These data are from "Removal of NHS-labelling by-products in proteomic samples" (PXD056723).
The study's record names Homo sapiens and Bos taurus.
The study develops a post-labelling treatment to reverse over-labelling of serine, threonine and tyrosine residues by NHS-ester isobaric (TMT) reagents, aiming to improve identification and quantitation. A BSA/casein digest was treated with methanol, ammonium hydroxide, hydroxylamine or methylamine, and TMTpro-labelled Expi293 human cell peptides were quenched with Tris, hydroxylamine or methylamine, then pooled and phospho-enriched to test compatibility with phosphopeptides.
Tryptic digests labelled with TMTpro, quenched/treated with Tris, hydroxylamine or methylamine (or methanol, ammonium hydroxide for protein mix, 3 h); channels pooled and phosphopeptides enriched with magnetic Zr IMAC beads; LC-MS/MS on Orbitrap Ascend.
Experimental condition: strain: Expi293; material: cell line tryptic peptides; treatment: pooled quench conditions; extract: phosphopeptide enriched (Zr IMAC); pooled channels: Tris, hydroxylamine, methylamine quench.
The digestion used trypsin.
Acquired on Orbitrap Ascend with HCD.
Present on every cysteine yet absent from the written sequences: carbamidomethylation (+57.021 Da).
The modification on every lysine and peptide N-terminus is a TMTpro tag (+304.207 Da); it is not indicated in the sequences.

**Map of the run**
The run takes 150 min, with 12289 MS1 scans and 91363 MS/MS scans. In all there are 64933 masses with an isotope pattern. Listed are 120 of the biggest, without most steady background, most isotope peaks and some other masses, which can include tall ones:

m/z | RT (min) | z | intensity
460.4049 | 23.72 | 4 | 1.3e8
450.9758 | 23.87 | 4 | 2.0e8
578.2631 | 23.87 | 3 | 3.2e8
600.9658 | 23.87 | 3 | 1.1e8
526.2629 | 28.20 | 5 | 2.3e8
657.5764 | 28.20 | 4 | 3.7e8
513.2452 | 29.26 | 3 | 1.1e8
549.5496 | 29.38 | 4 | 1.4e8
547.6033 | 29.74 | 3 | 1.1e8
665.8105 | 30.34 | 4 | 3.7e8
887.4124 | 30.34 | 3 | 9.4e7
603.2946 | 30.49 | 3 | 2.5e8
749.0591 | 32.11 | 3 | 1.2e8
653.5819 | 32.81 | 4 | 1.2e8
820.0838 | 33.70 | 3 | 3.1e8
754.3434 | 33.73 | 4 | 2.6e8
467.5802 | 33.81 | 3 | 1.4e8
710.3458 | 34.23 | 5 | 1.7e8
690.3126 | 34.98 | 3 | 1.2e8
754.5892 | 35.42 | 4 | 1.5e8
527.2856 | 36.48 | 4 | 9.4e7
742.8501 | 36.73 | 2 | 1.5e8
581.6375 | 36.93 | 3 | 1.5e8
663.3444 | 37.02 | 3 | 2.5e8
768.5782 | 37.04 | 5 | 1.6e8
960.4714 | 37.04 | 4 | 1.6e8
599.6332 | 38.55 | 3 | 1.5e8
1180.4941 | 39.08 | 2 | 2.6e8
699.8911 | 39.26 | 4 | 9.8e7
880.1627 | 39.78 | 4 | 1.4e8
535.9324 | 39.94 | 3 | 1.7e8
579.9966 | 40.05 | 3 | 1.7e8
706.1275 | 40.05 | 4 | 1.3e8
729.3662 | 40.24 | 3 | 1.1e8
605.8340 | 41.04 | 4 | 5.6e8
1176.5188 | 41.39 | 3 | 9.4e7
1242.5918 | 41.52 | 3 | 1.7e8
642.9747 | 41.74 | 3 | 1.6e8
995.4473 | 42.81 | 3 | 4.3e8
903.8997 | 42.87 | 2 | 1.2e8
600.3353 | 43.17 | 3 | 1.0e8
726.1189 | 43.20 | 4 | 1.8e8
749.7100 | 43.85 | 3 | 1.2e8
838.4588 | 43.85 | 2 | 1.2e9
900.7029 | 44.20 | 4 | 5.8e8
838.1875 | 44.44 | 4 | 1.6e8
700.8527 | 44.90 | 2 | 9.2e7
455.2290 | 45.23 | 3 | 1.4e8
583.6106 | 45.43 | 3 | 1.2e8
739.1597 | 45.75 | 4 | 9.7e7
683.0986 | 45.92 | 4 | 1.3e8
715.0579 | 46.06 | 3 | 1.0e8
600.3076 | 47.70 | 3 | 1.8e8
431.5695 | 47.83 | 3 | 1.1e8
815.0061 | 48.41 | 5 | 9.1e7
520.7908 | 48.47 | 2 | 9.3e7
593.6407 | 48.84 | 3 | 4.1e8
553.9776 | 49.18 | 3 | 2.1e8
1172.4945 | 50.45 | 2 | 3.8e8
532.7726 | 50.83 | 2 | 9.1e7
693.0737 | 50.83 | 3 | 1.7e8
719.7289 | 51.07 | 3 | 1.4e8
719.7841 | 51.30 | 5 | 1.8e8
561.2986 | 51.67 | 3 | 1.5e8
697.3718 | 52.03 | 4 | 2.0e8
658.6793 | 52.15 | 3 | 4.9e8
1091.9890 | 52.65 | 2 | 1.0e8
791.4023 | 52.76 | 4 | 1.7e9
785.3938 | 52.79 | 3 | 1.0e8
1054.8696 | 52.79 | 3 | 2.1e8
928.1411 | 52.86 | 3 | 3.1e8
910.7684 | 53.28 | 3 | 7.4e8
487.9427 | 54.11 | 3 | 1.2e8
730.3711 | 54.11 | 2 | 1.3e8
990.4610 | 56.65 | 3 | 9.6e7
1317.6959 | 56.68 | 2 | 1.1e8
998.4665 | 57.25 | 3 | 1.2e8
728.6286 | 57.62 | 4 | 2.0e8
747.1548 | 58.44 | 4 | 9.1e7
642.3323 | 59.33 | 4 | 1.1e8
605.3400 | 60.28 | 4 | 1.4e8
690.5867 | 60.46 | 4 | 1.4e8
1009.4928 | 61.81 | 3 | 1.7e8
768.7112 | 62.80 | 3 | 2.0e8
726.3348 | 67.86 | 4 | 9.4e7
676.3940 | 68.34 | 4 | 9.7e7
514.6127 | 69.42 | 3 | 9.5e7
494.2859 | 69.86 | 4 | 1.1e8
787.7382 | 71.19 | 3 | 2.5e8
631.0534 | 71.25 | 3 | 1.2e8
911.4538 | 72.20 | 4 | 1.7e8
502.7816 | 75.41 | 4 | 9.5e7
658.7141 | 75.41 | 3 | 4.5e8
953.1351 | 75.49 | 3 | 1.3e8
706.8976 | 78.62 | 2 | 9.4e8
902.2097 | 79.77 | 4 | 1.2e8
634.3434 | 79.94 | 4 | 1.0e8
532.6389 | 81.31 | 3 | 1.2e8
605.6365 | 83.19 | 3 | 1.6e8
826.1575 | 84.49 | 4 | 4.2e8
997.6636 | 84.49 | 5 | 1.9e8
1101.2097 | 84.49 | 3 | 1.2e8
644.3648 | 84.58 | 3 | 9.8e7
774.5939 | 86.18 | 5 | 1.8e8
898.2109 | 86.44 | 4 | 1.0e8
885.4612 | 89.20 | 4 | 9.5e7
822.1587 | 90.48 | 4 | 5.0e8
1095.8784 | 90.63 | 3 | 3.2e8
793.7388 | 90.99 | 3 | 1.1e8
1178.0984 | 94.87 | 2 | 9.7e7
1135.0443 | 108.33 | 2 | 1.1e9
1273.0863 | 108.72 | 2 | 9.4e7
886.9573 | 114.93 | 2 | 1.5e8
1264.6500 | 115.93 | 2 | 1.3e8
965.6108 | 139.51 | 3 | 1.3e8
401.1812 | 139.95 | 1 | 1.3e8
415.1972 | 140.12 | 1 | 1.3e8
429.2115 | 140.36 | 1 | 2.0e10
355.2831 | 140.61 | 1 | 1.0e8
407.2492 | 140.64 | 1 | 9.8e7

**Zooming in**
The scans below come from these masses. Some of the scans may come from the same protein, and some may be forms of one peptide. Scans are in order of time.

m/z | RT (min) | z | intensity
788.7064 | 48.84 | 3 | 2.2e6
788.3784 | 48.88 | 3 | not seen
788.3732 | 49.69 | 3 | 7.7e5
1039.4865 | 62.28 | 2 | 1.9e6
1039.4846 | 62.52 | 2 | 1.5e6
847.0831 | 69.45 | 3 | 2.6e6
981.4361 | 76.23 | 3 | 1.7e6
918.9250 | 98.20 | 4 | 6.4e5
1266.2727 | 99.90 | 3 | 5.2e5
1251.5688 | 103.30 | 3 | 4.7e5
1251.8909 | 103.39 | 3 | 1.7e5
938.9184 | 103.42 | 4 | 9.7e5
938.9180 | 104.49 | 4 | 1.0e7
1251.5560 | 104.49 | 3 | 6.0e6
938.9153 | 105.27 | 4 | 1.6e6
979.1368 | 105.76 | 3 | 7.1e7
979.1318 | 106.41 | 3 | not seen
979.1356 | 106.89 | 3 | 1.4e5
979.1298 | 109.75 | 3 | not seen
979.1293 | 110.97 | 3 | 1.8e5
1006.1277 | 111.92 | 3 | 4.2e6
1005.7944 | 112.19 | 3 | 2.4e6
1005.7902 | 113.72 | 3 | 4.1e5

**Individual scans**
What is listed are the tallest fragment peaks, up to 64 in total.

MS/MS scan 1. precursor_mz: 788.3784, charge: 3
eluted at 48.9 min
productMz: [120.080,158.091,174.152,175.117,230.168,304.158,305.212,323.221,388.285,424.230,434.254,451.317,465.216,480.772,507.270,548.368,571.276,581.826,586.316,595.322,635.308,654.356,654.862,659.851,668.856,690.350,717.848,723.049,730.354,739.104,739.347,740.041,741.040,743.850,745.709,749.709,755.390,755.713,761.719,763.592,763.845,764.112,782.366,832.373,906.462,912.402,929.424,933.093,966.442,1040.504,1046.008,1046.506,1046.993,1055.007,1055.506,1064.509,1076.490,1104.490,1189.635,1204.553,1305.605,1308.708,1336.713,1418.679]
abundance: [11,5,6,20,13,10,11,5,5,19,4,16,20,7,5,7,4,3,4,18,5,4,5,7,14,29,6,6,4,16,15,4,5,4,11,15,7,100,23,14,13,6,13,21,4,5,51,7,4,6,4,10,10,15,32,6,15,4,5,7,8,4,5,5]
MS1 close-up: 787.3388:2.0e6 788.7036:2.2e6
Sequence: ERTSS(+79.97)LTQFPPSQSEER - possible; else ERTS(+79.97)SLTQFPPSQSEER - unlikely; else ERT(+79.97)SSLTQFPPSQSEER - unlikely
The doubt is over which residue is modified.
Assigned peaks for the first candidate: 120.080 is imm. F, 158.091 is y1-NH3, 175.117 is y1, 304.158 is y2, 305.212 is whole tag, 424.230 is b5-H3PO4++, 434.254 is b1, 465.216 is y8++, 480.772 is b6-H3PO4++, 571.276 is b7-H2O++, 595.322 is b8-H3PO4++, 635.308 is b8-H2O++, 668.856 is b9-H3PO4++, 717.848 is b9++, 755.713 is precursor-H3PO4+++, 782.366 is precursor-H2O+++, 832.373 is y7, 912.402 is y8-NH3, 929.424 is y8, 1040.504 is b6-H2O, 1046.008 is b16-H3PO4++, 1076.490 is y9, 1189.635 is b8-H3PO4, 1204.553 is y10, 1305.605 is y11, 1336.713 is b9-H3PO4, 1418.679 is y12

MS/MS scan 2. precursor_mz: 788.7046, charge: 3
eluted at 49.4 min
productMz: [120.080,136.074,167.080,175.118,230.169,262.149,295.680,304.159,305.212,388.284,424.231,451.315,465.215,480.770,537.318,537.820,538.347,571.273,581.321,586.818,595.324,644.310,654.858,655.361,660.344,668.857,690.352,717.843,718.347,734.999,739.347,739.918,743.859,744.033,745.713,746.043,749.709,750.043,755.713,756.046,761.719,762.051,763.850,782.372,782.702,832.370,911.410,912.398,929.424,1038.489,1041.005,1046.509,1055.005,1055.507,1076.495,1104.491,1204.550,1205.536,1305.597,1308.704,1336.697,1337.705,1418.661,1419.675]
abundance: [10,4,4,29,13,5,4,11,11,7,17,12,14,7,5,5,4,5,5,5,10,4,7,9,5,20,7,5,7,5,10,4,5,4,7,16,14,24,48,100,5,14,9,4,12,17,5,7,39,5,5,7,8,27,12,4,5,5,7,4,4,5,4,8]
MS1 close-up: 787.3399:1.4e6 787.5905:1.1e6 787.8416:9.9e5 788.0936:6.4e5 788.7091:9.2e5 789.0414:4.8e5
Sequence: ERTSS(+79.97)LTQFPPSQSEER picked at isotope +1 - likely; else ERTS(+79.97)SLTQFPPSQSEER picked at isotope +1 - unlikely; else ERT(+79.97)SSLTQFPPSQSEER picked at isotope +1 - unlikely
The doubt is over which residue is modified.
Assigned peaks for the first candidate: 120.080 is imm. F, 175.118 is y1, 295.680 is b2++, 304.159 is y2, 305.212 is whole tag, 424.231 is b5-H3PO4++, 465.215 is y8++, 480.770 is b6-H3PO4++, 571.273 is b7-H2O++, 595.324 is b8-H3PO4++, 644.310 is b8++, 668.857 is b9-H3PO4++, 717.843 is b9++, 718.347 is b9++ isotope, 755.713 is precursor-H3PO4+++, 756.046 is precursor-H3PO4+++ isotope, 782.372 is precursor-H2O+++, 782.702 is precursor-NH3+++, 832.370 is y7, 911.410 is y8-H2O, 912.398 is y8-NH3, 929.424 is y8, 1076.495 is y9, 1204.550 is y10, 1305.597 is y11, 1336.697 is b9-H3PO4, 1337.705 is b9-H3PO4 isotope

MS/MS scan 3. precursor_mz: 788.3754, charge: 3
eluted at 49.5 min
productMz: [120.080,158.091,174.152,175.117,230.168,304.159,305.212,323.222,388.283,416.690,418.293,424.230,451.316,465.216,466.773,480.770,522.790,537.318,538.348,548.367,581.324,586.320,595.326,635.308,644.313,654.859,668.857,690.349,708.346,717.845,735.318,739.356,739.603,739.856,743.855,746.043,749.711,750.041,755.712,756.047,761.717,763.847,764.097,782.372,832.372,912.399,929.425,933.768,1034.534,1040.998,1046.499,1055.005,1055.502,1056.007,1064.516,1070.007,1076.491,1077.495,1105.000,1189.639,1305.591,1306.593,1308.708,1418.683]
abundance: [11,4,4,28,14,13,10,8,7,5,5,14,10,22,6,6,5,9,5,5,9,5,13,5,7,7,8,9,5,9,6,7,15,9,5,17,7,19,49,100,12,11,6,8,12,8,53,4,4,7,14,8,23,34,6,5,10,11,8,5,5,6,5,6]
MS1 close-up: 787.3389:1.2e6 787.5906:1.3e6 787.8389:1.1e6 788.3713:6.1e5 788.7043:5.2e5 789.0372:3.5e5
Sequence: ERTSS(+79.97)LTQFPPSQSEER - likely; else ERTS(+79.97)SLTQFPPSQSEER - unlikely; else ERT(+79.97)SSLTQFPPSQSEER - unlikely
The doubt is over which residue is modified.
Assigned peaks for the first candidate: 120.080 is imm. F, 158.091 is y1-NH3, 175.117 is y1, 304.159 is y2, 305.212 is whole tag, 416.690 is y7++, 424.230 is b5-H3PO4++, 465.216 is y8++, 480.770 is b6-H3PO4++, 595.326 is b8-H3PO4++, 635.308 is b8-H2O++, 644.313 is b8++, 668.857 is b9-H3PO4++, 717.845 is b9++, 735.318 is y6, 755.712 is precursor-H3PO4+++, 756.047 is precursor-H3PO4+++ isotope, 782.372 is precursor-H2O+++, 832.372 is y7, 912.399 is y8-NH3, 929.425 is y8, 1076.491 is y9, 1077.495 is y9 isotope, 1189.639 is b8-H3PO4, 1305.591 is y11, 1306.593 is y11 isotope, 1418.683 is y12

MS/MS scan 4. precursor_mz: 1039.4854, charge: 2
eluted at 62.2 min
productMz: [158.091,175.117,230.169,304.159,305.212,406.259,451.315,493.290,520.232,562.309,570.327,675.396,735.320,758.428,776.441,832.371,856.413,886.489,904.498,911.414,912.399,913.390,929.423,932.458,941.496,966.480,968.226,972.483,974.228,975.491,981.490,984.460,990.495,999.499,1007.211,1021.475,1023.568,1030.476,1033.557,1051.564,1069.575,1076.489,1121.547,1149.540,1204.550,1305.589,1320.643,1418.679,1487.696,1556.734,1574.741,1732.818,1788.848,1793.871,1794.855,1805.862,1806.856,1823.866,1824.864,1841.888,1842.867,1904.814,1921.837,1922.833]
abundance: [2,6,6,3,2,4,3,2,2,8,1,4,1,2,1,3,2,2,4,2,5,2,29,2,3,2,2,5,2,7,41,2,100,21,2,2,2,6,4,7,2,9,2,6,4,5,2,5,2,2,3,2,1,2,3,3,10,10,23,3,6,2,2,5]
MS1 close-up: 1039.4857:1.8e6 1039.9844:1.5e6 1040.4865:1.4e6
Sequence: TSS(+79.97)LTQFPPSQSEER - confident
Assigned peaks: 158.091 is y1-NH3, 175.117 is y1, 304.159 is y2, 305.212 is whole tag, 406.259 is b1, 493.290 is b2, 520.232 is y4, 562.309 is b3-H3PO4, 675.396 is b4-H3PO4, 735.320 is y6, 776.441 is b5-H3PO4, 832.371 is y7, 856.413 is b5-H2O, 904.498 is b6-H3PO4, 911.414 is y8-H2O, 912.399 is y8-NH3, 929.423 is y8, 984.460 is b6-H2O, 990.495 is precursor-H3PO4++, 1030.476 is precursor-H2O++, 1051.564 is b7-H3PO4, 1076.489 is y9, 1121.547 is a7, 1149.540 is b7, 1204.550 is y10, 1305.589 is y11, 1418.679 is y12, 1487.696 is y13-H3PO4, 1574.741 is y14-H3PO4, 1805.862 is b14-H3PO4

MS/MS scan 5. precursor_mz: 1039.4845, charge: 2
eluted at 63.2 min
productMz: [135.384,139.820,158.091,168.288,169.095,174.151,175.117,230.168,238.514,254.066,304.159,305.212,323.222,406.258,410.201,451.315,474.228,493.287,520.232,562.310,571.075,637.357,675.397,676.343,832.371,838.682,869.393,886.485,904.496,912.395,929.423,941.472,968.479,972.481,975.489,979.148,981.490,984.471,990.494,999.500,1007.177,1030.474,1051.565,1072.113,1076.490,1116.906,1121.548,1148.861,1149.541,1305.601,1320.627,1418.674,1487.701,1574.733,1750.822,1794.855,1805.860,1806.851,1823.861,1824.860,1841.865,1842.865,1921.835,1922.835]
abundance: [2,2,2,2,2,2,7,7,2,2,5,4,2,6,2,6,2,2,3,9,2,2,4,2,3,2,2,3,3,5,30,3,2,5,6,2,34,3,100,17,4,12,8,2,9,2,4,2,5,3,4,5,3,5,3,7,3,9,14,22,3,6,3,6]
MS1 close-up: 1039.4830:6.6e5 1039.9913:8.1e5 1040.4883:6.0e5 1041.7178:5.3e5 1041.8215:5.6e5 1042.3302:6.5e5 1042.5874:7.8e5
The same precursor as scan 4. Shared peaks include scan 4's y1, y2, y4, y7, y8, y9, y11 and y12.
Sequence: TSS(+79.97)LTQFPPSQSEER - confident
Assigned peaks: 158.091 is y1-NH3, 175.117 is y1, 304.159 is y2, 305.212 is whole tag, 406.258 is b1, 410.201 is PPSQ internal, 474.228 is TQFP internal, 493.287 is b2, 520.232 is y4, 562.310 is b3-H3PO4, 675.397 is b4-H3PO4, 832.371 is y7, 904.496 is b6-H3PO4, 912.395 is y8-NH3, 929.423 is y8, 984.471 is b6-H2O, 990.494 is precursor-H3PO4++, 1030.474 is precursor-H2O++, 1051.565 is b7-H3PO4, 1076.490 is y9, 1121.548 is a7, 1149.541 is b7, 1305.601 is y11, 1418.674 is y12, 1487.701 is y13-H3PO4, 1574.733 is y14-H3PO4, 1805.860 is b14-H3PO4

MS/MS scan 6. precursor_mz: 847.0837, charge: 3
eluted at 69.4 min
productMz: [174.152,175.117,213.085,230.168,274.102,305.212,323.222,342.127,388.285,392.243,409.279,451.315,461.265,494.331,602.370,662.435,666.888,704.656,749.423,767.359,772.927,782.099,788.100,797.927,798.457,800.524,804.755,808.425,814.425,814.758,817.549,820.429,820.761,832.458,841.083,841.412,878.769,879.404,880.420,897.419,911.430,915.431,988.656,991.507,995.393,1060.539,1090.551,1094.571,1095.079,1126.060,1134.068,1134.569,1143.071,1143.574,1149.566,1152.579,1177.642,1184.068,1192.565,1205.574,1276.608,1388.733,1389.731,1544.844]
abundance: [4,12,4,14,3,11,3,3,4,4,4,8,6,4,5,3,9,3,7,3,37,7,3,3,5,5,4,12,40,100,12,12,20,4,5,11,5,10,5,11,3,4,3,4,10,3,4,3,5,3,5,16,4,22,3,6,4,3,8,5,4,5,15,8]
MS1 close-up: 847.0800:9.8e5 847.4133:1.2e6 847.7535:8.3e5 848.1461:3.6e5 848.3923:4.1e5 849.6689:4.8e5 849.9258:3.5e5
Sequence: SS(+79.97)FSSDPDESEGIPLKR - possible; else SSFS(+79.97)SDPDESEGIPLKR - unlikely; else SSFSS(+79.97)DPDESEGIPLKR - unlikely
The doubt is over which residue is modified.
Assigned peaks for the first candidate: 175.117 is y1, 274.102 is SEG internal, 305.212 is whole tag, 342.127 is PDE internal, 392.243 is b1, 409.279 is y4++, 461.265 is b2-H3PO4, 494.331 is y6++, 602.370 is y8++, 666.888 is y9++, 772.927 is y11++, 800.524 is y4-NH3, 814.425 is precursor-H3PO4+++, 814.758 is precursor-H3PO4+++ isotope, 817.549 is y4, 841.083 is precursor-H2O+++, 841.412 is precursor-NH3+++, 897.419 is b6-H3PO4, 995.393 is b6, 1134.068 is b16-H3PO4++, 1544.844 is y11

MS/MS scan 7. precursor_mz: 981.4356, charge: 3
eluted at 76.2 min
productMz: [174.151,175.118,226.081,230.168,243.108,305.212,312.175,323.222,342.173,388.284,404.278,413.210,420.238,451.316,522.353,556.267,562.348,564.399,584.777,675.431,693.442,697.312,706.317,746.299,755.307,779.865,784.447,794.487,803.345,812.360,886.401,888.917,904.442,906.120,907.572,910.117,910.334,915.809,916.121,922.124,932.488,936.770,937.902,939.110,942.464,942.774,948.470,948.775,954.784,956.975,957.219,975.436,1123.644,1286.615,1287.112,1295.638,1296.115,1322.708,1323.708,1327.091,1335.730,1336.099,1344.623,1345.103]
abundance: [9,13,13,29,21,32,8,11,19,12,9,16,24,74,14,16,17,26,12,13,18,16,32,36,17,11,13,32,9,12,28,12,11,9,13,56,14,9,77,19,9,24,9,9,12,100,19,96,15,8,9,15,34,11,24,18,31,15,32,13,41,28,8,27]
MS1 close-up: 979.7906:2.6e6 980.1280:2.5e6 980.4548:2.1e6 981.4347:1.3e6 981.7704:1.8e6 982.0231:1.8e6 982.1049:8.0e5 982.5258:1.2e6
Sequence: DTYSDRS(+79.97)GSSS(+79.97)PDSEITELK - likely; else DTYSDRS(+79.97)GSS(+79.97)SPDSEITELK - unlikely; else DTYSDRS(+79.97)GS(+79.97)SSPDSEITELK - unlikely
The doubt is over which residue is modified.
Assigned peaks for the first candidate: 305.212 is whole tag, 420.238 is b1, 451.316 is y1, 556.267 is b7-H3PO4++, 564.399 is y2, 584.777 is b8-H3PO4++, 675.431 is y3-H2O, 693.442 is y3, 755.307 is b11-H3PO4++, 794.487 is y4, 886.401 is b5, 907.572 is y5, 910.334 is b13++, 948.775 is precursor-H3PO4+++, 975.436 is precursor-H2O+++, 1123.644 is y7, 1335.730 is y9

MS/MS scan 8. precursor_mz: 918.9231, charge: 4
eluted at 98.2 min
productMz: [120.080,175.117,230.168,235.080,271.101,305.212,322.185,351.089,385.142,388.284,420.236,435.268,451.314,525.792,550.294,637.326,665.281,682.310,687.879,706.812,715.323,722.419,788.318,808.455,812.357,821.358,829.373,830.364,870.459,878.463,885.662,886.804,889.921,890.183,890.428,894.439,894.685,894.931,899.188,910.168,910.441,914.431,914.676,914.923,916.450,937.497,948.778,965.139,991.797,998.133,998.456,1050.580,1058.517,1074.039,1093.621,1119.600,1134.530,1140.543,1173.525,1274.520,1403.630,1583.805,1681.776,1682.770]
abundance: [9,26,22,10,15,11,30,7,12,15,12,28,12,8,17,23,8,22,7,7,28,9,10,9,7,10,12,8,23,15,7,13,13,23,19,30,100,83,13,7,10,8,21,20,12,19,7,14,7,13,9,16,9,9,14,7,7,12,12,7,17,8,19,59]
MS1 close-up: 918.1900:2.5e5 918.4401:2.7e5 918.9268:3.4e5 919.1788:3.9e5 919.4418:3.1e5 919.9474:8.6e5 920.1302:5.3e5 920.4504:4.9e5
Sequence: DTYSDRSGSSS(+79.97)PDSEITELKFPSINHD - possible; else DTYS(+79.97)DRSGSSSPDSEITELKFPSINHD - unlikely; else DT(+79.97)YSDRSGSSSPDSEITELKFPSINHD - unlikely; else DTYSDRSGS(+79.97)SSPDSEITELKFPSINHD - unlikely
The doubt is over which residue is modified.
Assigned peaks for the first candidate: 120.080 is imm. F, 271.101 is y2, 305.212 is whole tag, 385.142 is y3, 420.236 is b1, 665.281 is y6-NH3, 682.310 is y6, 687.879 is y9++, 715.323 is b11-H3PO4++, 812.357 is y7-NH3, 821.358 is b13-H3PO4++, 829.373 is y7, 894.439 is precursor-H3PO4++++, 894.685 is precursor-H3PO4++++ isotope, 894.931 is precursor-H3PO4++++ 2nd isotope, 914.431 is precursor-H2O++++, 914.676 is precursor-NH3++++, 914.923 is precursor-NH3++++ isotope, 948.778 is b20+++

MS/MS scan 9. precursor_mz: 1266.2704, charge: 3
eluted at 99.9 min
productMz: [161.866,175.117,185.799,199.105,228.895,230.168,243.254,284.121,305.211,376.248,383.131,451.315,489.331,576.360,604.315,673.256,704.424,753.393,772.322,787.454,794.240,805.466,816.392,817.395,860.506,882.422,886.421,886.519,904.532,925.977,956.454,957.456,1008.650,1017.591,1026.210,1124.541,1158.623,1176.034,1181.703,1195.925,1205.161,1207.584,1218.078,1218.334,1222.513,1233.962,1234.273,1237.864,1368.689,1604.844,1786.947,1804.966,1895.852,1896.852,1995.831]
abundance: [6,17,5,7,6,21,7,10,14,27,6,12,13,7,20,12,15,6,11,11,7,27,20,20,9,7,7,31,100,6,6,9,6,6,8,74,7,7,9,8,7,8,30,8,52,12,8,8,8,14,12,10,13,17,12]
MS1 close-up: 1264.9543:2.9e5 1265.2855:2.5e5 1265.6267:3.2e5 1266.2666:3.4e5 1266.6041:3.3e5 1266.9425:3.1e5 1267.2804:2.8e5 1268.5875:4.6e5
Sequence: ALSQTVPSSGTNGVSLPADCTGAVPAAS(+79.97)PDTAAWR - probable
Assigned peaks: 175.117 is y1, 284.121 is PAD internal, 305.211 is whole tag, 376.248 is b1, 489.331 is b2, 576.360 is b3, 604.315 is y5, 704.424 is b4, 787.454 is b5-H2O, 805.466 is b5, 816.392 is y7, 817.395 is y7 isotope, 886.519 is b6-H2O, 904.532 is b6, 956.454 is y9-H3PO4, 1124.541 is y11-H3PO4, 1158.623 is b9-NH3, 1222.513 is y11, 1786.947 is b16-NH3, 1895.852 is y19-H3PO4, 1896.852 is y19-H3PO4 isotope

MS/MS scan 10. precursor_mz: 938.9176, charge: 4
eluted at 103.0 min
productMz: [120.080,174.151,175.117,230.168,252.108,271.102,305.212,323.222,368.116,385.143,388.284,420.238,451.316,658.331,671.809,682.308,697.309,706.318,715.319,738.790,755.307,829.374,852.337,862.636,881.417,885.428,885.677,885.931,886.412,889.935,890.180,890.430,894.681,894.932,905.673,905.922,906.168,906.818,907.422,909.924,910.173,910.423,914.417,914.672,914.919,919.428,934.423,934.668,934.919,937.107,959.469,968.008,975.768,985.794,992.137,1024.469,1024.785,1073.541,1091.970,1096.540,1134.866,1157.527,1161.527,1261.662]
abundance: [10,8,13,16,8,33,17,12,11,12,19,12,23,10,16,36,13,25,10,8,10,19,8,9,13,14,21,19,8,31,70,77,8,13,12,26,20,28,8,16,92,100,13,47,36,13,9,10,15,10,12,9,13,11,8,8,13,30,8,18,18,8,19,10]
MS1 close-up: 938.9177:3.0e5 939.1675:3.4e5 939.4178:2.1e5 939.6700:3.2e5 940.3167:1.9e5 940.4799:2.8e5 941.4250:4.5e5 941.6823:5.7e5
Sequence: DTYSDRS(+79.97)GSSS(+79.97)PDSEITELKFPSINHD - unlikely; else DTYSDRSGSS(+79.97)S(+79.97)PDSEITELKFPSINHD - unlikely; else DTYSDRSGS(+79.97)SS(+79.97)PDSEITELKFPSINHD - unlikely; else DTYS(+79.97)DRSGSSS(+79.97)PDSEITELKFPSINHD - unlikely
The doubt is over which residue is modified.
Assigned peaks for the first candidate: 120.080 is imm. F, 271.102 is y2, 305.212 is whole tag, 368.116 is y3-NH3, 385.143 is y3, 420.238 is b1, 671.809 is b10-H3PO4++, 682.308 is y6, 755.307 is b11-H3PO4++, 829.374 is y7, 886.412 is b5, 914.417 is precursor-H3PO4++++, 914.672 is precursor-H3PO4++++ isotope, 914.919 is precursor-H3PO4++++ 2nd isotope, 934.423 is precursor-H2O++++, 934.668 is precursor-NH3++++, 934.919 is precursor-NH3++++ isotope, 1024.469 is b21+++, 1073.541 is y16++, 1161.527 is b25+++, 1261.662 is y8

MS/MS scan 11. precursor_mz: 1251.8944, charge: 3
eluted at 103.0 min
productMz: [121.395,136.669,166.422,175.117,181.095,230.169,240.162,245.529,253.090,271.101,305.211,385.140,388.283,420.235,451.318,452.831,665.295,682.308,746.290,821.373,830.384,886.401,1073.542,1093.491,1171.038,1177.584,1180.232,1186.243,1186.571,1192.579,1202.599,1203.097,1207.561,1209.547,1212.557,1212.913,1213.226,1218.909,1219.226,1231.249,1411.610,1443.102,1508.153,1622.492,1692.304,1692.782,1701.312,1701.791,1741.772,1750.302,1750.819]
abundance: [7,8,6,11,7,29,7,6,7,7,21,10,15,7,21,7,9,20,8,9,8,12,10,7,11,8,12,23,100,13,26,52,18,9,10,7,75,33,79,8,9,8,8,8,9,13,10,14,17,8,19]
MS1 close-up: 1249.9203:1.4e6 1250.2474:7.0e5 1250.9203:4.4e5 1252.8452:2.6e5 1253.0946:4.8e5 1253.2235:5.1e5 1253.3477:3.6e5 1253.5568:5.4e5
Sequence: DTYSDRSGSS(+79.97)S(+79.97)PDSEITELKFPSINHD picked at isotope +1 - unlikely; else DTYSDRS(+79.97)GSSS(+79.97)PDSEITELKFPSINHD picked at isotope +1 - unlikely; else DTYSDRSGS(+79.97)SS(+79.97)PDSEITELKFPSINHD picked at isotope +1 - unlikely
The doubt is over which residue is modified.
Assigned peaks for the first candidate: 253.090 is y2-H2O, 271.101 is y2, 305.211 is whole tag, 385.140 is y3, 420.235 is b1, 682.308 is y6, 886.401 is b5, 1073.542 is y16++, 1186.571 is b8, 1218.909 is precursor-H3PO4+++, 1692.782 is b25-H3PO4++, 1741.772 is b25++

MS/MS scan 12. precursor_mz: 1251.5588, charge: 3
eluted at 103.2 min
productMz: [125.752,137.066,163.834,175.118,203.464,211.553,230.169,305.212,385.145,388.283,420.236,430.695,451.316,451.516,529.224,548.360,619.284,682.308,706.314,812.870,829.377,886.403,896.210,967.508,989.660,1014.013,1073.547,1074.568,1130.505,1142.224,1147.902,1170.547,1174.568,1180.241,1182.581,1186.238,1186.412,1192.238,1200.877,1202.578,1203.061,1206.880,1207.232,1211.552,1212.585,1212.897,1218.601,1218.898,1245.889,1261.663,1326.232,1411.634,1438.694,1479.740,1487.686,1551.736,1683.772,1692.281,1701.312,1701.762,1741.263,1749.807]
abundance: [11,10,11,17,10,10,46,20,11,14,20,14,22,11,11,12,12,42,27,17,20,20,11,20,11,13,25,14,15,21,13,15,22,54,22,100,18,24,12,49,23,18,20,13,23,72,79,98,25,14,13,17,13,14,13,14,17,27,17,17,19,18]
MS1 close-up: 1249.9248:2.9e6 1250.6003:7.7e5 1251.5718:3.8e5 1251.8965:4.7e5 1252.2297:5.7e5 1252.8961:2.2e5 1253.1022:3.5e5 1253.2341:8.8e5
Sequence: DTYSDRS(+79.97)GSSS(+79.97)PDSEITELKFPSINHD - unlikely; else DTYSDRSGS(+79.97)SS(+79.97)PDSEITELKFPSINHD - unlikely; else DTYSDRSGSS(+79.97)S(+79.97)PDSEITELKFPSINHD - unlikely; else DTYSDRS(+79.97)GS(+79.97)SSPDSEITELKFPSINHD - unlikely
The doubt is over which residue is modified.
Assigned peaks for the first candidate: 305.212 is whole tag, 385.145 is y3, 420.236 is b1, 682.308 is y6, 829.377 is y7, 886.403 is b5, 967.508 is y14++, 1073.547 is y16++, 1218.898 is precursor-H3PO4+++, 1245.889 is precursor-NH3+++, 1261.663 is y8

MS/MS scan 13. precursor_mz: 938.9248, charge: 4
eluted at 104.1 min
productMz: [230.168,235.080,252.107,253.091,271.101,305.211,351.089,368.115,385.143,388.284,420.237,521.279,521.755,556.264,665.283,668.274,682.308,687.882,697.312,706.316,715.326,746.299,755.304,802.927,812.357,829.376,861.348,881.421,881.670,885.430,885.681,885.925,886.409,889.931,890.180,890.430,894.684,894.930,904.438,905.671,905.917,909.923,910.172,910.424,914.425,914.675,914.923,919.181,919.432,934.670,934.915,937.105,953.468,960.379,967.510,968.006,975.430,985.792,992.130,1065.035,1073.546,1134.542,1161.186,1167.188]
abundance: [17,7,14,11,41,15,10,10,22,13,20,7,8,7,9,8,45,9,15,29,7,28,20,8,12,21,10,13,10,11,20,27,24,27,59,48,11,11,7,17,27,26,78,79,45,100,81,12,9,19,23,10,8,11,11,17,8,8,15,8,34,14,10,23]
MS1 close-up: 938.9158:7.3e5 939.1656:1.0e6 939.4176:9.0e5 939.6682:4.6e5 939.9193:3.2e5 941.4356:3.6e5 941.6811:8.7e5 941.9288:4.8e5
Sequence: DTYSDRS(+79.97)GS(+79.97)SSPDSEITELKFPSINHD - possible; else DTYSDRS(+79.97)GSSS(+79.97)PDSEITELKFPSINHD - unlikely; else DTYSDRSGS(+79.97)SS(+79.97)PDSEITELKFPSINHD - unlikely; else DTYSDRSGSS(+79.97)S(+79.97)PDSEITELKFPSINHD - unlikely
The doubt is over which residue is modified.
Assigned peaks for the first candidate: 253.091 is y2-H2O, 271.101 is y2, 305.211 is whole tag, 368.115 is y3-NH3, 385.143 is y3, 420.237 is b1, 521.279 is b2, 521.755 is b6++, 556.264 is b7-H3PO4++, 665.283 is y6-NH3, 668.274 is b9-H3PO4++, 682.308 is y6, 687.882 is y9++, 755.304 is b11-H3PO4++, 802.927 is y11++, 812.357 is y7-NH3, 829.376 is y7, 861.348 is b13-H3PO4++, 886.409 is b5, 914.425 is precursor-H3PO4++++, 914.675 is precursor-H3PO4++++ isotope, 914.923 is precursor-H3PO4++++ 2nd isotope, 934.670 is precursor-NH3++++, 934.915 is precursor-NH3++++ isotope, 967.510 is y14++, 968.006 is y14++ isotope, 975.430 is b20+++, 1065.035 is y16-NH3++, 1073.546 is y16++

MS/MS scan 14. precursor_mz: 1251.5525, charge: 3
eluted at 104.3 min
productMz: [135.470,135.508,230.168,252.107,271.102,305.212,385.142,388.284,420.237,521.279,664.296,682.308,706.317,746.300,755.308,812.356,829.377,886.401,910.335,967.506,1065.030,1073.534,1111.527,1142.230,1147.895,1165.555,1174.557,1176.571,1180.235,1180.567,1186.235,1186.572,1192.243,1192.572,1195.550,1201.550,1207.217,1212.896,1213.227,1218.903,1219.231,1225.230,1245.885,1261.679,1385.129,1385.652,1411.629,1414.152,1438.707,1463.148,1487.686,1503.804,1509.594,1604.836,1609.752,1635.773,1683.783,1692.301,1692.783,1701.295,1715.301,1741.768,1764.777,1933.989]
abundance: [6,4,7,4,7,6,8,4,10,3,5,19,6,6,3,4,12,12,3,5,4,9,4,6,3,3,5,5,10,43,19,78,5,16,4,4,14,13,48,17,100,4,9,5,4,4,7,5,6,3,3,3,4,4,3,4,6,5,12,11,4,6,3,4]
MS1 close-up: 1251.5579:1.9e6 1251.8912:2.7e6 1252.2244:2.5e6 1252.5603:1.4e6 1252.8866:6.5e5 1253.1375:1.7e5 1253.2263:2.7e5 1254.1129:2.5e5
Sequence: DTYSDRS(+79.97)GSSS(+79.97)PDSEITELKFPSINHD - unlikely; else DTYSDRSGS(+79.97)SS(+79.97)PDSEITELKFPSINHD - unlikely; else DTYSDRSGSS(+79.97)S(+79.97)PDSEITELKFPSINHD - unlikely; else DTYSDRS(+79.97)GS(+79.97)SSPDSEITELKFPSINHD - unlikely
The doubt is over which residue is modified.
Assigned peaks for the first candidate: 271.102 is y2, 305.212 is whole tag, 385.142 is y3, 420.237 is b1, 521.279 is b2, 664.296 is y6-H2O, 682.308 is y6, 755.308 is b11-H3PO4++, 812.356 is y7-NH3, 829.377 is y7, 886.401 is b5, 910.335 is b13++, 967.506 is y14++, 1065.030 is y16-NH3++, 1073.534 is y16++, 1111.527 is b7-H3PO4, 1218.903 is precursor-H3PO4+++, 1245.885 is precursor-NH3+++, 1261.679 is y8, 1385.129 is y22-H3PO4++, 1503.804 is y10, 1509.594 is b11-H3PO4, 1604.836 is y11, 1635.773 is b24-H3PO4++, 1692.783 is b25-H3PO4++, 1741.768 is b25++, 1933.989 is y14

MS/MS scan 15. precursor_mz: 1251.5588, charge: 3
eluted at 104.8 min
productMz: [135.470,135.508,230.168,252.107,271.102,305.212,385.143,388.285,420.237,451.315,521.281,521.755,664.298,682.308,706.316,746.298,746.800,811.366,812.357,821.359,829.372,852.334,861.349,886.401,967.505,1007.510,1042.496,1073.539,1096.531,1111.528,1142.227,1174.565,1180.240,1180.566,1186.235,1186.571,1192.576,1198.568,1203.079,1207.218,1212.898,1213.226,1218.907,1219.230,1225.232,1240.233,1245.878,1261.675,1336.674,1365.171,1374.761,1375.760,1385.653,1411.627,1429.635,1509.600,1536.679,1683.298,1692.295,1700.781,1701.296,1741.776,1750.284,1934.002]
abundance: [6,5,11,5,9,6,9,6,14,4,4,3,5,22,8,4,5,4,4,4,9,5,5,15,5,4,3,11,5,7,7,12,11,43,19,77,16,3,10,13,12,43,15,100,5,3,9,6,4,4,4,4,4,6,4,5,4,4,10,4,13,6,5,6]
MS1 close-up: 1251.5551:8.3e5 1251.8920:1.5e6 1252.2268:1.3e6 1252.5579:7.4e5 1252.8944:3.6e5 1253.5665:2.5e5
Sequence: DTYSDRS(+79.97)GSSS(+79.97)PDSEITELKFPSINHD - possible; else DTYSDRSGSS(+79.97)S(+79.97)PDSEITELKFPSINHD - unlikely; else DTYSDRSGS(+79.97)SS(+79.97)PDSEITELKFPSINHD - unlikely; else DTYSDRS(+79.97)GS(+79.97)SSPDSEITELKFPSINHD - unlikely
The doubt is over which residue is modified.
Assigned peaks for the first candidate: 271.102 is y2, 305.212 is whole tag, 385.143 is y3, 420.237 is b1, 521.281 is b2, 521.755 is b6++, 664.298 is y6-H2O, 682.308 is y6, 811.366 is y7-H2O, 812.357 is y7-NH3, 829.372 is y7, 861.349 is b13-H3PO4++, 886.401 is b5, 967.505 is y14++, 1042.496 is b6, 1073.539 is y16++, 1111.528 is b7-H3PO4, 1218.907 is precursor-H3PO4+++, 1245.878 is precursor-NH3+++, 1261.675 is y8, 1374.761 is y9, 1375.760 is y9 isotope, 1509.600 is b11-H3PO4, 1741.776 is b25++, 1934.002 is y14

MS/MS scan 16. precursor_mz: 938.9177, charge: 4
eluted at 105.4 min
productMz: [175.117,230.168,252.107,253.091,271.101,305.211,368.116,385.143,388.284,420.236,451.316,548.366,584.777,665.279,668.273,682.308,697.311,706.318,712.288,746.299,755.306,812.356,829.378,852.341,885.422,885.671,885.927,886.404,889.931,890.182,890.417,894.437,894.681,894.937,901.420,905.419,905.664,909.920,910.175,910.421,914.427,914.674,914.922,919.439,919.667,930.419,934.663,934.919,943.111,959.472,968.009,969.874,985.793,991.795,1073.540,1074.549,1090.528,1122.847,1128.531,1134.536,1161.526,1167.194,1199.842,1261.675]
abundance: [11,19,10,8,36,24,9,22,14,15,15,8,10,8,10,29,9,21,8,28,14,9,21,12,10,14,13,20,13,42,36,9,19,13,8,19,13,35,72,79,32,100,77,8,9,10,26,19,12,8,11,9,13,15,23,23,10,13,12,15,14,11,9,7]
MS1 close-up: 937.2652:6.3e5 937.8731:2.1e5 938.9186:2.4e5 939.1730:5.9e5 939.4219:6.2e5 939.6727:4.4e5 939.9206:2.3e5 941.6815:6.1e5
Sequence: DTYSDRS(+79.97)GSSS(+79.97)PDSEITELKFPSINHD - unlikely; else DTYSDRS(+79.97)GS(+79.97)SSPDSEITELKFPSINHD - unlikely
The doubt is over which residue is modified.
Assigned peaks for the first candidate: 253.091 is y2-H2O, 271.101 is y2, 305.211 is whole tag, 368.116 is y3-NH3, 385.143 is y3, 420.236 is b1, 584.777 is b8-H3PO4++, 665.279 is y6-NH3, 668.273 is b9-H2O++, 682.308 is y6, 712.288 is b10-NH3++, 755.306 is b11-H3PO4++, 812.356 is y7-NH3, 829.378 is y7, 886.404 is b5, 914.427 is precursor-H3PO4++++, 914.674 is precursor-H3PO4++++ isotope, 914.922 is precursor-H3PO4++++ 2nd isotope, 934.663 is precursor-NH3++++, 934.919 is precursor-NH3++++ isotope, 1073.540 is y16++, 1161.526 is b25+++, 1261.675 is y8

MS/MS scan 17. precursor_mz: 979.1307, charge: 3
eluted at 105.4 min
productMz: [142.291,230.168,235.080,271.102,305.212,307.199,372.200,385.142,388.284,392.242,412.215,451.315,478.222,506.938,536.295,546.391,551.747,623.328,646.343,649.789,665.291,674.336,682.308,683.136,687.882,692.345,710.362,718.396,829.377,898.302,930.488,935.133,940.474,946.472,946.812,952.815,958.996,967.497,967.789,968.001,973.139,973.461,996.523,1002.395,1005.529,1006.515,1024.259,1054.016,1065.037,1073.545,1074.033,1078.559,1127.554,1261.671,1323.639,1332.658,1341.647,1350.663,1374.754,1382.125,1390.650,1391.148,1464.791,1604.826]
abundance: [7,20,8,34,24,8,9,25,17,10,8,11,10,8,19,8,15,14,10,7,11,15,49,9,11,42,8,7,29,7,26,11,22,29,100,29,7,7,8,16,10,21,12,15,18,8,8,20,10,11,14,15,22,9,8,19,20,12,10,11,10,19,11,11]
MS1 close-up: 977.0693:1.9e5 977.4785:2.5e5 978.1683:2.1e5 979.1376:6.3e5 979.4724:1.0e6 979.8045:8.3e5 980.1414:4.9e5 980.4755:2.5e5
Sequence: SGSSS(+79.97)PDSEITELKFPSINHD - confident
Assigned peaks: 271.102 is y2, 305.212 is whole tag, 385.142 is y3, 392.242 is b1, 412.215 is PSIN internal, 536.295 is b3, 546.391 is LK internal, 623.328 is b4, 665.291 is y6-NH3, 682.308 is y6, 687.882 is y9++, 692.345 is b5-H3PO4, 829.377 is y7, 946.472 is precursor-H3PO4+++, 958.996 is y14-NH3++, 967.497 is y14++, 968.001 is y14++ isotope, 973.139 is precursor-H2O+++, 973.461 is precursor-NH3+++, 1002.395 is b7, 1054.016 is b14++, 1065.037 is y16-NH3++, 1073.545 is y16++, 1078.559 is b15-H3PO4++, 1127.554 is b15++, 1261.671 is y8, 1374.754 is y9, 1604.826 is y11

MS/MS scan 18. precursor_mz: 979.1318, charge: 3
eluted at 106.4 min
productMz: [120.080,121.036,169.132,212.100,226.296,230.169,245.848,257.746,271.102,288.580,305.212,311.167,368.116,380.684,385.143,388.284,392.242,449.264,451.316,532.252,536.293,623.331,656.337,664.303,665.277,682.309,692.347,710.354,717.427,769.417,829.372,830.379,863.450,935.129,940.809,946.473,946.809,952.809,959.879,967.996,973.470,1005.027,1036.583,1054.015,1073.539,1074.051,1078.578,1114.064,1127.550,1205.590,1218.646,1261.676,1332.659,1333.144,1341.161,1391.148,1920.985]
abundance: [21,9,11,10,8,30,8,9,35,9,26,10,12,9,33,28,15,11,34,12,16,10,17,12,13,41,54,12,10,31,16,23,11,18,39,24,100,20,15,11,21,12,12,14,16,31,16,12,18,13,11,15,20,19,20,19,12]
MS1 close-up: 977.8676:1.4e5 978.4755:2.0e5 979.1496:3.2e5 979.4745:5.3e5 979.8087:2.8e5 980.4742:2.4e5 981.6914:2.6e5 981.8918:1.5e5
The same precursor as scan 17. The peaks in common include that scan's b14++, b15++, y2, y3, y6, y7, y8 and y16++.
Sequence: SGSSS(+79.97)PDSEITELKFPSINHD - likely; else SGSSSPDS(+79.97)EITELKFPSINHD - unlikely
The doubt is over which residue is modified.
Assigned peaks for the first candidate: 120.080 is imm. F, 271.102 is y2, 305.212 is whole tag, 368.116 is y3-NH3, 385.143 is y3, 392.242 is b1, 449.264 is b2, 536.293 is b3, 623.331 is b4, 664.303 is y6-H2O, 665.277 is y6-NH3, 682.309 is y6, 692.347 is b5-H3PO4, 829.372 is y7, 946.473 is precursor-H3PO4+++, 973.470 is precursor-NH3+++, 1005.027 is b14-H3PO4++, 1054.015 is b14++, 1073.539 is y16++, 1127.550 is b15++, 1261.676 is y8, 1333.144 is b19++

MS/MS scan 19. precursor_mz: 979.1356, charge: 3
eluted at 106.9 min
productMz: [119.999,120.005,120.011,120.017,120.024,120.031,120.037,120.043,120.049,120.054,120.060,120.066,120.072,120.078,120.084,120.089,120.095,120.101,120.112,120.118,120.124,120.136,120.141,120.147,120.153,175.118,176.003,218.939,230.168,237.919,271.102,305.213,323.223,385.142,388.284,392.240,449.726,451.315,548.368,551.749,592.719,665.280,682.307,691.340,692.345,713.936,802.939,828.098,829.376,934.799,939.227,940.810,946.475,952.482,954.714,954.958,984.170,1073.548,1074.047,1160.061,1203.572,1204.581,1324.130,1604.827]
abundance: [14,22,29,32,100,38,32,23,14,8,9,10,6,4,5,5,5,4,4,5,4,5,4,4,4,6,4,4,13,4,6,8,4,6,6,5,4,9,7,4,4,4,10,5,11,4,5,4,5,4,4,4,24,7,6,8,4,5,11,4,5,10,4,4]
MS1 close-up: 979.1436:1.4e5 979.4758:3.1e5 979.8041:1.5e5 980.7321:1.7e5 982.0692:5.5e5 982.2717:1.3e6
Same precursor as scan 17. The peaks in common include that scan's b1, y2, y3, y6, y7, y11 and y16++.
Sequence: SGSSS(+79.97)PDSEITELKFPSINHD - likely; else SGSS(+79.97)SPDSEITELKFPSINHD - unlikely; else SGS(+79.97)SSPDSEITELKFPSINHD - unlikely
The doubt is over which residue is modified.
Assigned peaks for the first candidate: 120.078 is imm. F, 271.102 is y2, 305.213 is whole tag, 385.142 is y3, 392.240 is b1, 665.280 is y6-NH3, 682.307 is y6, 692.345 is b5-H3PO4, 802.939 is y11++, 829.376 is y7, 946.475 is precursor-H3PO4+++, 1073.548 is y16++, 1074.047 is y16++ isotope, 1324.130 is b19-H2O++, 1604.827 is y11

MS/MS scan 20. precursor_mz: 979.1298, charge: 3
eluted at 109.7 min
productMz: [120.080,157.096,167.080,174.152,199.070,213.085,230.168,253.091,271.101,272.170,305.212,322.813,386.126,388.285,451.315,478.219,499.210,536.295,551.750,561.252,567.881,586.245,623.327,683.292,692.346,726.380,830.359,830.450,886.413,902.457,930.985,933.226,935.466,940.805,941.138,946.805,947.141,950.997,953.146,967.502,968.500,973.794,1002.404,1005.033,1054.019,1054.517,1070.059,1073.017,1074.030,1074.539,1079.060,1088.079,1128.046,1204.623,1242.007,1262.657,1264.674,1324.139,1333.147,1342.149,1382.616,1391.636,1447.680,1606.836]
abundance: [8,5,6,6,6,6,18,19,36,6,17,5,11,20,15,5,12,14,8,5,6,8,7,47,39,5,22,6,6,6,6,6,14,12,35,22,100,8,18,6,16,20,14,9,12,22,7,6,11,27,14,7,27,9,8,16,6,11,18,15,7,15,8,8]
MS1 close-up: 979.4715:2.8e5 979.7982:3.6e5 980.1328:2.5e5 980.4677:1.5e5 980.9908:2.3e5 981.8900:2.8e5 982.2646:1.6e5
Same precursor as scan 17, but 4 min later. Recurring here: scan 17's b3, b4, b7, b14++, y2 and y14++.
Sequence: SGSSS(+79.97)PDSEITELKFPSINHD - probable
Assigned peaks: 120.080 is imm. F, 253.091 is y2-H2O, 271.101 is y2, 305.212 is whole tag, 536.295 is b3, 623.327 is b4, 692.346 is b5-H3PO4, 967.502 is y14++, 1002.404 is b7, 1005.033 is b14-H3PO4++, 1054.019 is b14++, 1054.517 is b14++ isotope, 1324.139 is b19-H2O++, 1333.147 is b19++

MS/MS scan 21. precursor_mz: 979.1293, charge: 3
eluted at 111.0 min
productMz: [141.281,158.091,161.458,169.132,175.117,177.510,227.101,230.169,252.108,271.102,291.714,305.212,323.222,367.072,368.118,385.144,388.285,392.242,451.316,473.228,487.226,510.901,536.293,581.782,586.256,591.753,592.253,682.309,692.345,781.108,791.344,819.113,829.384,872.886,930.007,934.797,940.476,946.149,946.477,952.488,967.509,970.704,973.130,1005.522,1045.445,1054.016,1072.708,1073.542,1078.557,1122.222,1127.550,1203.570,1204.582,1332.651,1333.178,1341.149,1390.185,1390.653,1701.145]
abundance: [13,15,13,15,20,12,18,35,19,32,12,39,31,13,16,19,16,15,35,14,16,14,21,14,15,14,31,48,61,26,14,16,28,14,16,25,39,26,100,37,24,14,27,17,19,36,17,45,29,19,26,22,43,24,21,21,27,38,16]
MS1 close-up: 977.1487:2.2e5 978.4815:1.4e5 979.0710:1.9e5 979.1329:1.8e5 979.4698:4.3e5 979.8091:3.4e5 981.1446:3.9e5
The same precursor as scan 20. Recurring here: scan 20's b3, b14++, y2 and y14++.
Sequence: SGSSS(+79.97)PDSEITELKFPSINHD - likely; else SGSS(+79.97)SPDSEITELKFPSINHD - unlikely
The doubt is over which residue is modified.
Assigned peaks for the first candidate: 271.102 is y2, 305.212 is whole tag, 368.118 is y3-NH3, 385.144 is y3, 392.242 is b1, 536.293 is b3, 682.309 is y6, 692.345 is b5-H3PO4, 829.384 is y7, 946.477 is precursor-H3PO4+++, 967.509 is y14++, 973.130 is precursor-H2O+++, 1054.016 is b14++, 1073.542 is y16++, 1078.557 is b15-H3PO4++, 1127.550 is b15++, 1333.178 is b19++

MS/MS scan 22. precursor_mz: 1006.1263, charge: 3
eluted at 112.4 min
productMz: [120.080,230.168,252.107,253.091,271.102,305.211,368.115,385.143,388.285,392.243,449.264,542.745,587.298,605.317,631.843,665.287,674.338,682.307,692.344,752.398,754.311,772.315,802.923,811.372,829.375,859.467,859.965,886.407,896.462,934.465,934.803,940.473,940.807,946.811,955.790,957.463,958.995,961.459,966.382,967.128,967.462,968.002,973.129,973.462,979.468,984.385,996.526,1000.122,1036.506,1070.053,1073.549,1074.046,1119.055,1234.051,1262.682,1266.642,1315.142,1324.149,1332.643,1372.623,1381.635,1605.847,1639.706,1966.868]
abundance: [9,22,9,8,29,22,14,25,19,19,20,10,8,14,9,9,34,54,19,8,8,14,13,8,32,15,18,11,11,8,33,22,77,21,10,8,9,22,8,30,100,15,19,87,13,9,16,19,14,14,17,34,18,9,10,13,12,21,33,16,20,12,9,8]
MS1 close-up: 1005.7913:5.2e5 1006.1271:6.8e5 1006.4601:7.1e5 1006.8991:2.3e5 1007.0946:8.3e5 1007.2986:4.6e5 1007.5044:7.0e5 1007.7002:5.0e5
Sequence: SGSS(+79.97)S(+79.97)PDSEITELKFPSINHD picked at isotope +1 - possible; else SGS(+79.97)SS(+79.97)PDSEITELKFPSINHD picked at isotope +1 - unlikely
The doubt is over which residue is modified.
Assigned peaks for the first candidate: 120.080 is imm. F, 253.091 is y2-H2O, 271.102 is y2, 305.211 is whole tag, 368.115 is y3-NH3, 385.143 is y3, 392.243 is b1, 449.264 is b2, 605.317 is b4-H3PO4, 665.287 is y6-NH3, 682.307 is y6, 752.398 is y10++, 772.315 is b5-H3PO4, 802.923 is y11++, 811.372 is y7-H2O, 829.375 is y7, 859.467 is y12++, 859.965 is y12++ isotope, 958.995 is y14-NH3++, 973.129 is precursor-H3PO4+++, 973.462 is precursor-H3PO4+++ isotope, 984.385 is b7-H3PO4, 1000.122 is precursor-NH3+++, 1073.549 is y16++, 1074.046 is y16++ isotope, 1324.149 is b19-H3PO4++

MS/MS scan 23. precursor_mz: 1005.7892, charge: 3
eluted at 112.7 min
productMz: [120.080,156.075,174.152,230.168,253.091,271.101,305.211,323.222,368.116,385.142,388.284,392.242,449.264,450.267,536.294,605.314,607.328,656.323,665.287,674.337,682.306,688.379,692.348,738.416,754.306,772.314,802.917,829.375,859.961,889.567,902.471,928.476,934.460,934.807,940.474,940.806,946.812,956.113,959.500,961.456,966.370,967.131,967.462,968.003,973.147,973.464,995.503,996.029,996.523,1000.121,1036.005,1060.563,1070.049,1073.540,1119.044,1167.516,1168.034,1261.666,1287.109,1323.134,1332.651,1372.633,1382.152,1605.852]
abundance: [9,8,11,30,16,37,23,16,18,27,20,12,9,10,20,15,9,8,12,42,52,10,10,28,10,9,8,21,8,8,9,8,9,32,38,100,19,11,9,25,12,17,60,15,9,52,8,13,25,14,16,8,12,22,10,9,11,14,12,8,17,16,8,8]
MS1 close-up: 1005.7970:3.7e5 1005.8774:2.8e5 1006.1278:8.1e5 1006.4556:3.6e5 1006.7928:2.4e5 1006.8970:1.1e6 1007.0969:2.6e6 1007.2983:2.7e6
Compared with scan 17, the neutral mass is about 79.98 Da heavier. The peaks in common include that scan's b1, b3, y2, y3, y6, y7, y8 and y16++.
Sequence: SGSS(+79.97)S(+79.97)PDSEITELKFPSINHD - probable; else SGSSS(+79.97)PDS(+79.97)EITELKFPSINHD - unlikely
The doubt is over which residue is modified.
Assigned peaks for the first candidate: 120.080 is imm. F, 253.091 is y2-H2O, 271.101 is y2, 305.211 is whole tag, 368.116 is y3-NH3, 385.142 is y3, 392.242 is b1, 449.264 is b2, 536.294 is b3, 605.314 is b4-H3PO4, 665.287 is y6-NH3, 682.306 is y6, 772.314 is b5-H3PO4, 802.917 is y11++, 829.375 is y7, 1000.121 is precursor-NH3+++, 1073.540 is y16++, 1261.666 is y8

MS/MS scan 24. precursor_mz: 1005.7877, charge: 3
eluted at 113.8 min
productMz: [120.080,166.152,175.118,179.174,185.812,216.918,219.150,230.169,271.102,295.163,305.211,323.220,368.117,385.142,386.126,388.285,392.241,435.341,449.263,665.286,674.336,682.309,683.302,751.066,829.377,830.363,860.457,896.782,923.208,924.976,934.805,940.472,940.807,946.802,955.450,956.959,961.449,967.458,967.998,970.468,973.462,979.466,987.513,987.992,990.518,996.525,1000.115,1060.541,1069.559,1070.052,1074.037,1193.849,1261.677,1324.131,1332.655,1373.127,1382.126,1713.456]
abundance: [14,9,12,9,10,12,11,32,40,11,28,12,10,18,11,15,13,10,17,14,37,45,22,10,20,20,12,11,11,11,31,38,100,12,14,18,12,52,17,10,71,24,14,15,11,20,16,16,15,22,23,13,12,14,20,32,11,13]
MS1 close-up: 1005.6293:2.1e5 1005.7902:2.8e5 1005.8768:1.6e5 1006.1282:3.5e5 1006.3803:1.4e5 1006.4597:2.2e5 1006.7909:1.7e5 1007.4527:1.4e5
Sequence: SGSS(+79.97)S(+79.97)PDSEITELKFPSINHD - unlikely; else SGSSS(+79.97)PDS(+79.97)EITELKFPSINHD - unlikely; else SGS(+79.97)SS(+79.97)PDSEITELKFPSINHD - unlikely; else SGS(+79.97)S(+79.97)SPDSEITELKFPSINHD - unlikely
The doubt is over which residue is modified.
Assigned peaks for the first candidate: 120.080 is imm. F, 271.102 is y2, 305.211 is whole tag, 368.117 is y3-NH3, 385.142 is y3, 392.241 is b1, 449.263 is b2, 665.286 is y6-NH3, 682.309 is y6, 829.377 is y7, 1000.115 is precursor-NH3+++, 1261.677 is y8, 1324.131 is b19-H3PO4++, 1373.127 is b19++

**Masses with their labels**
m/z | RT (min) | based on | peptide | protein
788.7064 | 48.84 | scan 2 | ERTSS(+79.97)LTQFPPSQSEER picked at isotope +1 (site uncertain) | RANBP3
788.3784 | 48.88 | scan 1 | ERTSS(+79.97)LTQFPPSQSEER (site uncertain) | RANBP3
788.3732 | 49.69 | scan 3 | ERTSS(+79.97)LTQFPPSQSEER (site uncertain) | RANBP3
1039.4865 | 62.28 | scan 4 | TSS(+79.97)LTQFPPSQSEER | RANBP3
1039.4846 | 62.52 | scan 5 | TSS(+79.97)LTQFPPSQSEER | RANBP3
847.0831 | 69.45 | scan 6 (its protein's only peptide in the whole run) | SS(+79.97)FSSDPDESEGIPLKR (site uncertain) | MKI67 (rests on one peptide)
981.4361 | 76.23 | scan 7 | DTYSDRS(+79.97)GSSS(+79.97)PDSEITELK (site uncertain) | CTPS1
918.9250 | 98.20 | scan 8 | DTYSDRSGSSS(+79.97)PDSEITELKFPSINHD (only a guess) | CTPS1, if the peptide is right
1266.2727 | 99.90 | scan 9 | ALSQTVPSSGTNGVSLPADCTGAVPAAS(+79.97)PDTAAWR | RANBP3
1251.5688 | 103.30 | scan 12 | DTYSDRS(+79.97)GSSS(+79.97)PDSEITELKFPSINHD (only a guess) | CTPS1, if the peptide is right
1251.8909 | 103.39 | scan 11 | DTYSDRSGSS(+79.97)S(+79.97)PDSEITELKFPSINHD picked at isotope +1 (only a guess) | CTPS1, if the peptide is right
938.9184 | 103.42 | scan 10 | DTYSDRS(+79.97)GSSS(+79.97)PDSEITELKFPSINHD (only a guess) | CTPS1, if the peptide is right
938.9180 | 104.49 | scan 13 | DTYSDRS(+79.97)GS(+79.97)SSPDSEITELKFPSINHD (site uncertain) | CTPS1
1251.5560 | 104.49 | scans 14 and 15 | DTYSDRS(+79.97)GSSS(+79.97)PDSEITELKFPSINHD (site uncertain) | CTPS1
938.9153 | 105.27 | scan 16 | DTYSDRS(+79.97)GSSS(+79.97)PDSEITELKFPSINHD (only a guess) | CTPS1, if the peptide is right
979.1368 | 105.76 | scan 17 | SGSSS(+79.97)PDSEITELKFPSINHD | CTPS1
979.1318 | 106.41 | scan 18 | SGSSS(+79.97)PDSEITELKFPSINHD (site uncertain) | CTPS1
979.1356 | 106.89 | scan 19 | SGSSS(+79.97)PDSEITELKFPSINHD (site uncertain) | CTPS1
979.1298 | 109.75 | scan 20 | SGSSS(+79.97)PDSEITELKFPSINHD | CTPS1
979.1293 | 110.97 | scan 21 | SGSSS(+79.97)PDSEITELKFPSINHD (site uncertain) | CTPS1
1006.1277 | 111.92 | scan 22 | SGSS(+79.97)S(+79.97)PDSEITELKFPSINHD picked at isotope +1 (site uncertain) | CTPS1
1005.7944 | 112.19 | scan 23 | SGSS(+79.97)S(+79.97)PDSEITELKFPSINHD (site uncertain) | CTPS1
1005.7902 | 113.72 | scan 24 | SGSS(+79.97)S(+79.97)PDSEITELKFPSINHD (only a guess) | CTPS1, if the peptide is right

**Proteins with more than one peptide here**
- Scans 1, 2, 3, 4, 5 and 9: 3 peptides of Ran-binding protein 3 (RANBP3, Q9H6Z4). These scans cover residues 122-138 and 184-218 of its 567 residues.
- Scans 7, 13, 14, 15, 17, 18, 19, 20, 21, 22 and 23: 3 peptides of CTP synthase 1 (CTPS1, P17812). These scans cover residues 565-591 of its 591 residues. Scans 8, 10, 11, 12, 16 and 24 may belong here too.